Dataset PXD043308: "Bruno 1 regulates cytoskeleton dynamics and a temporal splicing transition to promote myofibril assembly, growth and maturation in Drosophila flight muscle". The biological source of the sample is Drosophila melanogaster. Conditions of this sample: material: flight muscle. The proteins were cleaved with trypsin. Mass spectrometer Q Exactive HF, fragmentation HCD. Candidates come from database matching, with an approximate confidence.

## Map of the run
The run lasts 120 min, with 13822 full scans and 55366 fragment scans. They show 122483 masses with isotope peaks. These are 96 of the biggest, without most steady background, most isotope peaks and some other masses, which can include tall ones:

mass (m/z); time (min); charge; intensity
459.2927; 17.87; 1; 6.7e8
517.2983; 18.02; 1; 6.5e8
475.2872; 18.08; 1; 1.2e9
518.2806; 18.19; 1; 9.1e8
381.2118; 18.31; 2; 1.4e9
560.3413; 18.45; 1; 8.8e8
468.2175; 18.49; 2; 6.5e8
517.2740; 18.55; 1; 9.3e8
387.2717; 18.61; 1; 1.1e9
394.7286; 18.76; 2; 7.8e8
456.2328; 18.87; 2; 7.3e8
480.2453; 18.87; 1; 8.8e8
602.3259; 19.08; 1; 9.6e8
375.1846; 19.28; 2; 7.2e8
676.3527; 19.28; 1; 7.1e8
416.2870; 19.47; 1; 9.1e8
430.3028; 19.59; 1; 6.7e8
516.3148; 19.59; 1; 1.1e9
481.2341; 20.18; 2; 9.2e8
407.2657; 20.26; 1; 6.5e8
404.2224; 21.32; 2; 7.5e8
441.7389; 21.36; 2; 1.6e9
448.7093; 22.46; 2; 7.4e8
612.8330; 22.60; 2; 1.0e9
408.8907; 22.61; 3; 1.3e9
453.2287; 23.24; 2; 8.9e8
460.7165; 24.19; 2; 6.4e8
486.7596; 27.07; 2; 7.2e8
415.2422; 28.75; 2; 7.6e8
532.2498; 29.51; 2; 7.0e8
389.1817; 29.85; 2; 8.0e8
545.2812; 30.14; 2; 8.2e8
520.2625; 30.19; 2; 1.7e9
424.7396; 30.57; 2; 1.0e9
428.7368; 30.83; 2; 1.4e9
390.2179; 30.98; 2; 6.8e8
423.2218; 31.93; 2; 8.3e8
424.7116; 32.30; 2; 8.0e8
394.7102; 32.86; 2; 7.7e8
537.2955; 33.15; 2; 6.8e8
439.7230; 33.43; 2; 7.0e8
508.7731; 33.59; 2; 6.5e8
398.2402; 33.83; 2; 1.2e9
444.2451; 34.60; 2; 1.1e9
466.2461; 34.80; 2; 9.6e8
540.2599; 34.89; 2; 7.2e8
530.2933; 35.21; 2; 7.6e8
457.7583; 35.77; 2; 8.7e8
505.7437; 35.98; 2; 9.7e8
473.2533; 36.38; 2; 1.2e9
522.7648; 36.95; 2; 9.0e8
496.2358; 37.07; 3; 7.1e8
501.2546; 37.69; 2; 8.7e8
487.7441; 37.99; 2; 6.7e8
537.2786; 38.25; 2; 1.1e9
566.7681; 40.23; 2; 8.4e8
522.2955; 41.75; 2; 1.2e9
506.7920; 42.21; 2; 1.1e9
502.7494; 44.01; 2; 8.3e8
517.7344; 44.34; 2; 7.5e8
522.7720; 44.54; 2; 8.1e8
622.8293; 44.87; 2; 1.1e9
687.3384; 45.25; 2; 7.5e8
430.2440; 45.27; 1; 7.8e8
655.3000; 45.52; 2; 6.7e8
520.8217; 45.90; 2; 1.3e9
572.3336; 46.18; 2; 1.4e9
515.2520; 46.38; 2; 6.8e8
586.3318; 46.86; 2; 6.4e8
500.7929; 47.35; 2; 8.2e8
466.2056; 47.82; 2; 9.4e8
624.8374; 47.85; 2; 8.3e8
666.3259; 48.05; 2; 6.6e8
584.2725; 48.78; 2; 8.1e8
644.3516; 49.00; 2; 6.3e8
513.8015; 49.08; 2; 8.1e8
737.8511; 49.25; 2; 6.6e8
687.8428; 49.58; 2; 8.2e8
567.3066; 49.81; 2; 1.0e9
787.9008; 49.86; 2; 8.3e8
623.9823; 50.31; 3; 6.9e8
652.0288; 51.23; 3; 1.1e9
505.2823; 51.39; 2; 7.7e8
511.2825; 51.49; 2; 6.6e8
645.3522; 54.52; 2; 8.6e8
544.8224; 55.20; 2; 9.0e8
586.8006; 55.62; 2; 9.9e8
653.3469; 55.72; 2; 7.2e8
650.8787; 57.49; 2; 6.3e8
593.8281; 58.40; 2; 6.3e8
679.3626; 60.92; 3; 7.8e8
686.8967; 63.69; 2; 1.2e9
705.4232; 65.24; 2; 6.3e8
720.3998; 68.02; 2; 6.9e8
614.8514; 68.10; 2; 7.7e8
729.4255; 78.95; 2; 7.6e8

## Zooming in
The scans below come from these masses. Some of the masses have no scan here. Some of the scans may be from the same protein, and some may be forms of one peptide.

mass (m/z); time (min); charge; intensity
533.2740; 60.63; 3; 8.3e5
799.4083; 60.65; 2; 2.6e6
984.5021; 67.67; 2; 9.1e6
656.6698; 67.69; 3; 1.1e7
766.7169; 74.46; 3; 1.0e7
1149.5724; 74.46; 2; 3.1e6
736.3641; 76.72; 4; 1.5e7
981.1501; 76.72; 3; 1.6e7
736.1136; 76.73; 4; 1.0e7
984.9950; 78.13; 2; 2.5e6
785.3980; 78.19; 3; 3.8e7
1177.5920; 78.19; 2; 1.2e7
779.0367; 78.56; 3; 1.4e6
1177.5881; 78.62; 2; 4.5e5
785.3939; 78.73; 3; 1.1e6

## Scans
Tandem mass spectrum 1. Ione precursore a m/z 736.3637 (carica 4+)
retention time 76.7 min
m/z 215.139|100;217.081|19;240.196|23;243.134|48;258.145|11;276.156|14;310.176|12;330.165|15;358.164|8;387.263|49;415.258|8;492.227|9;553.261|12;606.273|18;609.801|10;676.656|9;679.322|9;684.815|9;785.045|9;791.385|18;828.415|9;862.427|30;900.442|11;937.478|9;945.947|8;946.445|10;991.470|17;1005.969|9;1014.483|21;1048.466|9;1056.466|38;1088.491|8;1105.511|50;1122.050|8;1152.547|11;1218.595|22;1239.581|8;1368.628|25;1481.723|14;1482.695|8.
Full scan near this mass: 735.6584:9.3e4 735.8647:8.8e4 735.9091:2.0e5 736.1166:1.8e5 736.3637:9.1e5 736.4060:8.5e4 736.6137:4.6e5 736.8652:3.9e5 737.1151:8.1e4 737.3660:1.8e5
Hits: {"LESELQTLHSDLDELLNEAK[Carboxymethyl]NSEEK": 0.35, "another sequence or form": 0.65}
Source protein: Myosin heavy chain, muscle (Mhc, P05661), if the peptide is right
Identified fragments:
a2: 215.139
b2: 243.134
b15^2+: 862.427
y5: 606.273
b3: 330.165
b13: 1481.723
y2: 276.156
y2-H2O: 258.145
y16^2+: 946.445
y4: 492.227
y17-H2O^2+: 1005.969
LDE internal: 358.164
y19^2+: 1122.050
y9-H2O: 1088.491

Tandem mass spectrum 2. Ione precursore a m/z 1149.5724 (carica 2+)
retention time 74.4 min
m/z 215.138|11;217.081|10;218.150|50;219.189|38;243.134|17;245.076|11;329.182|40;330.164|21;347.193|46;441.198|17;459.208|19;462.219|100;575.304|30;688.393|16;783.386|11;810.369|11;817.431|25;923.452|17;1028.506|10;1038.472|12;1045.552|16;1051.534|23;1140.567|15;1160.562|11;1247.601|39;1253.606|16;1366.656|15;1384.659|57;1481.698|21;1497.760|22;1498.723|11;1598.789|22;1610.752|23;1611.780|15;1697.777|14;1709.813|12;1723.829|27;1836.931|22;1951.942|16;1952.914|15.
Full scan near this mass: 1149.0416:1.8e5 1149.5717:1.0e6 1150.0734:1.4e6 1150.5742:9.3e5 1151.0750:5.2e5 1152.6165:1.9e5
Hits: {"LESELQTLHSDLDELLN[Deamidated]EAK": 0.99}
Source protein: Myosin heavy chain, muscle (Mhc, P05661)
Identified fragments:
y4: 462.219
y12: 1384.659
y2: 218.150
y3: 347.193
y3-H2O: 329.182
y11: 1247.601
y5: 575.304
b15: 1723.829
y7: 817.431
b9: 1051.534
b14: 1610.752
y14: 1598.789
b16: 1836.931
y13: 1497.760
b13: 1481.698
b3: 330.164
b4: 459.208
b2: 243.134
b4-H2O: 441.198
b11: 1253.606
b17: 1951.942
y6: 688.393
y9: 1045.552
precursor-H2O^2+: 1140.567
y12-H2O: 1366.656
y15-NH3: 1709.813
b7-H2O: 783.386
a2: 215.138
DE internal: 245.076
y10: 1160.562
y18^2+: 1028.506
ES internal: 217.081

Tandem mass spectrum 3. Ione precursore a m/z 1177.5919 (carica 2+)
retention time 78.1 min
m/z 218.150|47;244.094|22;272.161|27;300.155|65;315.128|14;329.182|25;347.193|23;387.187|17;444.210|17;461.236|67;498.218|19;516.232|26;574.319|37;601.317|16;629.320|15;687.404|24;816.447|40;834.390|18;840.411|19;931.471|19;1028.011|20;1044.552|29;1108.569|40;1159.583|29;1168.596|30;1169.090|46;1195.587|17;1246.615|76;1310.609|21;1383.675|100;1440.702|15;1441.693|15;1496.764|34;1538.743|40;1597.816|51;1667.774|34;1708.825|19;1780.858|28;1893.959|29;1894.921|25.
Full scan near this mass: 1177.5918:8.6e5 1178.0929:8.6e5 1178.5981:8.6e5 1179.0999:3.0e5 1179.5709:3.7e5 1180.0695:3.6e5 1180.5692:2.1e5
Hits: {"LE[Carbamidomethyl]SELQTLHSDLDELLNEAK": 0.65, "another sequence or form": 0.35}
Source protein: Myosin heavy chain, muscle (Mhc, P05661), if the peptide is right
Identified fragments:
y12: 1383.675
y11: 1246.615
y4: 461.236
b2: 300.155
y14: 1597.816
y2: 218.150
precursor-NH3^2+: 1169.090
b9: 1108.569
y7: 816.447
b13: 1538.743
y5: 574.319
y13: 1496.764
b14: 1667.774
precursor-H2O^2+: 1168.596
y10: 1159.583
b16: 1893.959
y9: 1044.552
b15: 1780.858
a2: 272.161
b4: 516.232
y3-H2O: 329.182
y6: 687.404
y3: 347.193
NE internal: 244.094
b11: 1310.609
y18^2+: 1028.011
b7-H2O: 840.411
y8: 931.471
y15-NH3: 1708.825
b4-H2O: 498.218
b14^2+: 834.390
b3: 387.187
b10: 1195.587
y4-NH3: 444.210
a5: 601.317
b5: 629.320
NEA internal: 315.128

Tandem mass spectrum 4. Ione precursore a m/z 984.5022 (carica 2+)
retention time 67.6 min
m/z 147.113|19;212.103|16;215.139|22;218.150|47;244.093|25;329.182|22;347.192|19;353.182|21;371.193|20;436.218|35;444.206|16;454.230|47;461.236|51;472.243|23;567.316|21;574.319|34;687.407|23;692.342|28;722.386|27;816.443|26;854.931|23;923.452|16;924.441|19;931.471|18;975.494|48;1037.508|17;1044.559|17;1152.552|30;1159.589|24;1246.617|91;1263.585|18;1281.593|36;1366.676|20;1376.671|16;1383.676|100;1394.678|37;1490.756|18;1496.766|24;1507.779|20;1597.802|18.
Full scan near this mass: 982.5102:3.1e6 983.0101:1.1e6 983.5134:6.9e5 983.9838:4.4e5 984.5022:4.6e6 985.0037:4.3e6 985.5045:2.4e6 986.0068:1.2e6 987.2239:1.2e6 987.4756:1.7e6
Hits: {"ELQTLHSDLDELLNEAK": 0.99}
Source protein: Myosin heavy chain, muscle (Mhc, P05661)
Identified fragments:
y12: 1383.676
y11: 1246.617
y4: 461.236
precursor-H2O^2+: 975.494
b4-H2O: 454.230
y2: 218.150
b12: 1394.678
b11: 1281.593
y5: 574.319
b10: 1152.552
y12^2+: 692.342
b6: 722.386
y7: 816.443
NE internal: 244.093
y13: 1496.766
y10: 1159.589
b4: 472.243
y15-NH3^2+: 854.931
y6: 687.407
y3-H2O: 329.182
a2: 215.139
b5-H2O: 567.316
b3-H2O: 353.182
b3: 371.193
b13: 1507.779
y1: 147.113
b8: 924.441
y3: 347.192
y8: 931.471
y14: 1597.802
b11-H2O: 1263.585
b13-NH3: 1490.756
y9: 1044.559
y4-NH3: 444.206
b12-H2O: 1376.671

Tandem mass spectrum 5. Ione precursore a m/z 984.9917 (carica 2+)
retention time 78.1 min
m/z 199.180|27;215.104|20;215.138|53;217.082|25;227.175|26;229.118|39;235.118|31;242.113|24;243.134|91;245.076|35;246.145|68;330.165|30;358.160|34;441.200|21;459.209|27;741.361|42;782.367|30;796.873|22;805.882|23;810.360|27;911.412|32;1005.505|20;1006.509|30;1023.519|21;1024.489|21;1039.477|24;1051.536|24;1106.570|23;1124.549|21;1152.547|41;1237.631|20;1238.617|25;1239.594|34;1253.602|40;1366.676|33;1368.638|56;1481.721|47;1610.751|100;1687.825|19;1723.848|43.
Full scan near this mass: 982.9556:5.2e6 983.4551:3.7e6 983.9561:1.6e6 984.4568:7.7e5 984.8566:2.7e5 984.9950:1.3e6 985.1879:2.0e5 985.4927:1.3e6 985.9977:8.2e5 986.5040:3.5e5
Compared with scan 2, this peptide measures about 329.16 Da lighter. Recurring here: scan 2's b2, b3, b4, b9, b11, b13, b14 and b15. Shifted by that mass: that scan's y5 to 246.145 (y2 here).
Hits: {"LESELQTLHSDLDELLN": 0.99}
Source protein: Myosin heavy chain, muscle (Mhc, P05661)
Identified fragments:
b14: 1610.751
b2: 243.134
y2: 246.145
a2: 215.138
b13: 1481.721
b15: 1723.848
b13^2+: 741.361
b11: 1253.602
y2-NH3: 229.118
DE internal: 245.076
LDE internal: 358.160
b12: 1366.676
b3: 330.165
b4: 459.209
LL-CO internal: 199.180
LL internal: 227.175
ES internal: 217.082
b9: 1051.536
b14^2+: 805.882
b14-H2O^2+: 796.873
b4-H2O: 441.200

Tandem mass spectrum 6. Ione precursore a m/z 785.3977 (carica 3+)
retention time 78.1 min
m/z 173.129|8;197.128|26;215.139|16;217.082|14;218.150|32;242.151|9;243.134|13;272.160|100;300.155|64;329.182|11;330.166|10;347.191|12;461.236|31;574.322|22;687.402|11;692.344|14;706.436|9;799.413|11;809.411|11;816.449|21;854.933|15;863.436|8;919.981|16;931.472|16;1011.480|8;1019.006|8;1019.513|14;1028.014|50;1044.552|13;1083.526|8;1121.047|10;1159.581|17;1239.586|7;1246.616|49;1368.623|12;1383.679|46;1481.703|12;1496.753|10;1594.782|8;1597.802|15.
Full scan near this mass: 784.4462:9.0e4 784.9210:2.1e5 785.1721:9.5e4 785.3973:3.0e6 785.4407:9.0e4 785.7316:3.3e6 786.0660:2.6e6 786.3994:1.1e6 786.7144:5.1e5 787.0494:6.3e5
Against scan 4, this peptide measures about 386.18 Da heavier. Recurring here: that scan's y8, y9, y10, y11, y12, y12^2+, y13 and y14.
Hits: {"LE[Carbamidomethyl]SELQTLHSDLDELLNEAK": 0.80, "LESE[Carbamidomethyl]LQTLHSDLDELLNEAK": 0.05}
Same sequence; the site is what is uncertain.
Source protein: Myosin heavy chain, muscle (Mhc, P05661)
Identified fragments, taking the likeliest candidate:
a2: 272.160
b2: 300.155
y18^2+: 1028.014
y11: 1246.616
y12: 1383.679
y2: 218.150
y4: 461.236
TL-H2O internal: 197.128
y5: 574.322
y7: 816.449
y10: 1159.581
y16^2+: 919.981
y8: 931.472
TL internal: 215.139
y15-NH3^2+: 854.933
y14: 1597.802
y12^2+: 692.344
SE internal: 217.082
y18-NH3^2+: 1019.513
y9: 1044.552
EL internal: 243.134
y3: 347.191
y14^2+: 799.413
y3-H2O: 329.182
y6: 687.402
y19^2+: 1121.047
y3-NH3: 330.166
y13: 1496.753
LQ internal: 242.151
y15^2+: 863.436
y18-H2O^2+: 1019.006

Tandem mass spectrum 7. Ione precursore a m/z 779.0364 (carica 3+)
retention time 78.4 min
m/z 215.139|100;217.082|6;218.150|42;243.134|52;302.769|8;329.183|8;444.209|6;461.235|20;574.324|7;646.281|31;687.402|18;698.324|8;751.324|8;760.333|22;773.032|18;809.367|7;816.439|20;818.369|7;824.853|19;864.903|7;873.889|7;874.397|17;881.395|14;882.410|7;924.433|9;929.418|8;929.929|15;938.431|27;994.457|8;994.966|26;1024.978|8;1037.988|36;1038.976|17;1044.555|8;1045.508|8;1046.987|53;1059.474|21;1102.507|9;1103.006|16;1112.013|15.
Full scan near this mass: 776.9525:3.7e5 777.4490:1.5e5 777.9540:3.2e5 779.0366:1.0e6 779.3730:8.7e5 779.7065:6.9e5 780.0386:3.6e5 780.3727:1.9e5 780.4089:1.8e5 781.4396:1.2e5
Against scan 2, this peptide measures about 36.96 Da heavier. Recurring here: scan 2's b2 and y2. Moved by the same mass, divided by the ion's charge: that scan's y18^2+ to 1046.987.
Hits: {"LESELQTLHSDLDELLNEAK with a calcium ion in place of two protons (+37.947 Da) (unlocalised)": 0.90}
Source protein: Myosin heavy chain, muscle (Mhc, P05661)
Identified fragments:
a2: 215.139
y18^2+: 1046.987
b2: 243.134
y2: 218.150
y18-H2O^2+: 1037.988
b11^2+: 646.281
b17^2+: 994.966
b13^2+: 760.333
b18^2+: 1059.474
y4: 461.235
y7: 816.439
b14^2+: 824.853
y6: 687.402
precursor-H2O^3+: 773.032
y19-NH3^2+: 1103.006
b15^2+: 881.395
y19-H2O^2+: 1102.507
y18^3+: 698.324
y3-H2O: 329.183
b13-H2O^2+: 751.324
b16-NH3^2+: 929.418
y17-H2O^2+: 994.457
y9: 1044.555
y14-H2O^2+: 809.367
y15^2+: 882.410
y14^2+: 818.369
y5: 574.324
y15-NH3^2+: 873.889
ES internal: 217.082
y4-NH3: 444.209

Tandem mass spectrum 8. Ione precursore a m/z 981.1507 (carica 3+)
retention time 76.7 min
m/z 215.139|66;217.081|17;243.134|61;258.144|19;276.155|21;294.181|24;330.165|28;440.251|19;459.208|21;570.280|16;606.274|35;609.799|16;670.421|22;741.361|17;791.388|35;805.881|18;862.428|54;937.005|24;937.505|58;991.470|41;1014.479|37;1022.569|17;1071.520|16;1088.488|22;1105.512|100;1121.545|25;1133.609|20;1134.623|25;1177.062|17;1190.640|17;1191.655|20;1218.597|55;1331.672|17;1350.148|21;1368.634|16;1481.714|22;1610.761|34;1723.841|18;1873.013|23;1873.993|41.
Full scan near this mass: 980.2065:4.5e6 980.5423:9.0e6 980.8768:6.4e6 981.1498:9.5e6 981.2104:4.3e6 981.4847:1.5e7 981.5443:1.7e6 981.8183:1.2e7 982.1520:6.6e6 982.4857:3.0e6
Relative to scan 5, the neutral mass is about 972.46 Da heavier. Recurring here: that scan's b2, b3, b4, b13, b13^2+, b14, b14^2+ and b15. Moved by the same mass: that scan's y2 to 1218.597 (y10 here).
Hits: {"LESELQTLHSDLDELLNEAK[Carbamidomethyl]NSEEK": 0.90}
Source protein: Myosin heavy chain, muscle (Mhc, P05661)
Identified fragments:
y9: 1105.512
a2: 215.139
b2: 243.134
y10: 1218.597
y7: 862.428
y8: 991.470
y17^2+: 1014.479
y6: 791.388
y5: 606.274
b14: 1610.761
b3: 330.165
y19^2+: 1121.545
b13: 1481.714
y9-NH3: 1088.488
y23^2+: 1350.148
b4: 459.208
y2: 276.155
y2-H2O: 258.144
b15: 1723.841
b14^2+: 805.881
b13^2+: 741.361
y11: 1331.672
y20-NH3^2+: 1177.062
ES internal: 217.081
y10^2+: 609.799

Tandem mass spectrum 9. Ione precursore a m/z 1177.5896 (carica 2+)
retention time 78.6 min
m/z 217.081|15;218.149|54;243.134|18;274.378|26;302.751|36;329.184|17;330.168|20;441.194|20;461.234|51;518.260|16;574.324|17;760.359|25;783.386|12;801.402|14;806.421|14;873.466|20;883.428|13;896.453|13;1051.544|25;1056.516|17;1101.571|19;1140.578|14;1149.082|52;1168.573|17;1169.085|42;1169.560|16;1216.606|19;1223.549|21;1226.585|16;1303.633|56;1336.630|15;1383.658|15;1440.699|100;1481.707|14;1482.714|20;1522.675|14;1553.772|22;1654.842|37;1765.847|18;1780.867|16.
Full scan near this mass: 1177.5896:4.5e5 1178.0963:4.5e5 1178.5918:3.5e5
Against scan 7, the neutral mass is about 19.08 Da heavier. Shared peaks include scan 7's b2, y2, y4 and y5. Shifted by that mass, divided by the ion's charge: scan 7's y18^2+ to 1056.516.
Hits: {"LESELQTLHSDLDE[Carbamidomethyl]LLNEAK": 0.75, "another sequence or form": 0.25}
Source protein: Myosin heavy chain, muscle (Mhc, P05661), if the peptide is right
Identified fragments:
y12: 1440.699
y11: 1303.633
y2: 218.149
y4: 461.234
precursor-NH3^2+: 1169.085
y14: 1654.842
b9: 1051.544
y13: 1553.772
b13 M+1: 1482.714
y7: 873.466
b3: 330.168
b4-H2O: 441.194
y9: 1101.571
y10: 1216.606
y15-NH3: 1765.847
b2: 243.134
precursor-H2O^2+: 1168.573
y18^2+: 1056.516
y3-H2O: 329.184
y5: 574.324
b15: 1780.867
ES internal: 217.081
b7: 801.402
b13: 1481.707
y15-NH3^2+: 883.428
b7-H2O: 783.386

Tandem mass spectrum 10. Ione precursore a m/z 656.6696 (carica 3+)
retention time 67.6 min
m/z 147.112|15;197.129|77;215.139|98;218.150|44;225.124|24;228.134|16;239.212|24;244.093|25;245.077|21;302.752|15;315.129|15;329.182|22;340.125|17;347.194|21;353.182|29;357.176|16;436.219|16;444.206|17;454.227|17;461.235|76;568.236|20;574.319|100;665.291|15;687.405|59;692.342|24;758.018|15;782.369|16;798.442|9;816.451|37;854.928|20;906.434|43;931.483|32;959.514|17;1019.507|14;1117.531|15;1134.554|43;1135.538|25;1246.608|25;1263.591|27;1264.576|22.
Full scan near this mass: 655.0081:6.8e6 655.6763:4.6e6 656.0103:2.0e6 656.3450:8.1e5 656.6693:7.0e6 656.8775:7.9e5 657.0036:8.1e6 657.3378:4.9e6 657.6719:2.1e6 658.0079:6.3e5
Same neutral mass as scan 4, at another charge and at about the same time. Shared peaks include that scan's y3, y4, y5, y6, y7, y8, y11 and y12^2+.
Hits: {"ELQTLHSDLDELLNEAK": 0.99}
Source protein: Myosin heavy chain, muscle (Mhc, P05661)
Identified fragments:
y5: 574.319
a2: 215.139
y4: 461.235
y6: 687.405
y2: 218.150
b8-H2O: 906.434
b10-H2O: 1134.554
y7: 816.451
y8: 931.483
b3-H2O: 353.182
b11-H2O: 1263.591
b10-NH3: 1135.538
NE internal: 244.093
y11: 1246.608
y12^2+: 692.342
b2-H2O: 225.124
b11-NH3: 1264.576
y3-H2O: 329.182
DE internal: 245.077
y3: 347.194
y15-NH3^2+: 854.928
b4-H2O: 454.227
y4-NH3: 444.206
HSD internal: 340.125
LNE internal: 357.176
LN internal: 228.134
y1: 147.112
NEA internal: 315.129
b9-H2O: 1019.507
y7-H2O: 798.442

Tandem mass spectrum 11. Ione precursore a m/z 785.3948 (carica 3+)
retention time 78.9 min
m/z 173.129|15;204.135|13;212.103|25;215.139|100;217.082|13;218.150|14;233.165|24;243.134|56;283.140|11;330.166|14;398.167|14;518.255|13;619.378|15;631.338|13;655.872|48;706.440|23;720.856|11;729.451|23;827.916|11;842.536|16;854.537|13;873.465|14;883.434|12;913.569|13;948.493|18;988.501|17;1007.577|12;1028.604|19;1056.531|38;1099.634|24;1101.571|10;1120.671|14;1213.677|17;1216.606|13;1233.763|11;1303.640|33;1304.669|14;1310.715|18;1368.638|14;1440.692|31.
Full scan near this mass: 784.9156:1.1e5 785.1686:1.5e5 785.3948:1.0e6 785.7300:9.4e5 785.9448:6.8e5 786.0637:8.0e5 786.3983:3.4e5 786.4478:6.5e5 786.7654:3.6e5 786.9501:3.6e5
Hits: {"LESELQTLHSDLDELLNE[Carbamidomethyl]AK": 0.45, "LESELQTLHSDLDELLNEAK[Carbamidomethyl]": 0.30, "another sequence or form": 0.25}
Same sequence; the site is what is uncertain.
Source protein: Myosin heavy chain, muscle (Mhc, P05661), if the peptide is right
Identified fragments, taking the likeliest candidate:
a2: 215.139
b2: 243.134
y18^2+: 1056.531
y11: 1303.640
y12: 1440.692
y16^2+: 948.493
y8: 988.501
y7: 873.465
y2: 218.150
b3: 330.166
ES internal: 217.082
y4: 518.255
y10: 1216.606
y5: 631.338
y15-NH3^2+: 883.434
y12^2+: 720.856
y14^2+: 827.916
y9: 1101.571

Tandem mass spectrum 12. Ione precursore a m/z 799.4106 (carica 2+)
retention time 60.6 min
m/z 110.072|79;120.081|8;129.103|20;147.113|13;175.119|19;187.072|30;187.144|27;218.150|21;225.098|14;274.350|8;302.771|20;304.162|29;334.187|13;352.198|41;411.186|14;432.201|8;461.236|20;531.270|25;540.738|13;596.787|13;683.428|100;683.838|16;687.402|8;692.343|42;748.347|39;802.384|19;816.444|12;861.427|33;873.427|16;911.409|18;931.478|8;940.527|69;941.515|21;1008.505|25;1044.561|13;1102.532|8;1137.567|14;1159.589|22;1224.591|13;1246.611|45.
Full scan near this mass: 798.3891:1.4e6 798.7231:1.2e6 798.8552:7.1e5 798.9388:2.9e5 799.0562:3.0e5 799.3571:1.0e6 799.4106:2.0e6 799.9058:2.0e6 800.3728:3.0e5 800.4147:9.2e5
Compared with scan 10, this peptide measures about 370.18 Da lighter. Shared peaks include scan 10's y1, y2, y4, y6, y7, y8, y11 and y12^2+.
Hits: {"TLHSDLDELLNEAK": 0.99}
Source protein: Myosin heavy chain, muscle (Mhc, P05661)
Identified fragments:
imm H: 110.072
y11: 1246.611
y12^2+: 692.343
b3: 352.198
a2: 187.144
y10: 1159.589
y2: 218.150
y1-H2O: 129.103
y4: 461.236
b8: 911.409
y12-NH3^2+: 683.838
b10: 1137.567
HS internal: 225.098
b3-H2O: 334.187
y9: 1044.561
y1: 147.113
y7: 816.444
y8: 931.478
y6: 687.402

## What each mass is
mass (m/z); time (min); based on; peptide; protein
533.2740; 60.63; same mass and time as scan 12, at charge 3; TLHSDLDELLNEAK; Mhc
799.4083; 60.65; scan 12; TLHSDLDELLNEAK; Mhc
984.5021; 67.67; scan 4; ELQTLHSDLDELLNEAK; Mhc
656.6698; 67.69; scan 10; ELQTLHSDLDELLNEAK; Mhc
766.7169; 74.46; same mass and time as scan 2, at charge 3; LESELQTLHSDLDELLN[Deamidated]EAK; Mhc
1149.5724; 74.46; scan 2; LESELQTLHSDLDELLN[Deamidated]EAK; Mhc
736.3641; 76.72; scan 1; LESELQTLHSDLDELLNEAK[Carboxymethyl]NSEEK (only a guess); Mhc, if the peptide is right
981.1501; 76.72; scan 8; LESELQTLHSDLDELLNEAK[Carbamidomethyl]NSEEK; Mhc
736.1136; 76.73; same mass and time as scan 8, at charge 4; LESELQTLHSDLDELLNEAK[Carbamidomethyl]NSEEK; Mhc
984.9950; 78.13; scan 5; LESELQTLHSDLDELLN; Mhc
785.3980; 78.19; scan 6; LE[Carbamidomethyl]SELQTLHSDLDELLNEAK (site uncertain); Mhc
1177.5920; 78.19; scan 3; LE[Carbamidomethyl]SELQTLHSDLDELLNEAK (uncertain); Mhc, if the peptide is right
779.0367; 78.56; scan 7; LESELQTLHSDLDELLNEAK, carrying a calcium ion in place of two protons (+37.947 Da) at an undetermined site; Mhc
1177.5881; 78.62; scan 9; LESELQTLHSDLDE[Carbamidomethyl]LLNEAK (uncertain); Mhc, if the peptide is right
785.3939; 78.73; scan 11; LESELQTLHSDLDELLNE[Carbamidomethyl]AK (only a guess); Mhc, if the peptide is right

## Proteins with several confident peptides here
- Scans 2, 4, 5, 6, 7, 8, 10 and 12: 5 peptides of Myosin heavy chain, muscle (Mhc, P05661). These scans cover residues 1729-1753 of its 1962 residues. Scans 1, 3, 9 and 11 may belong here too.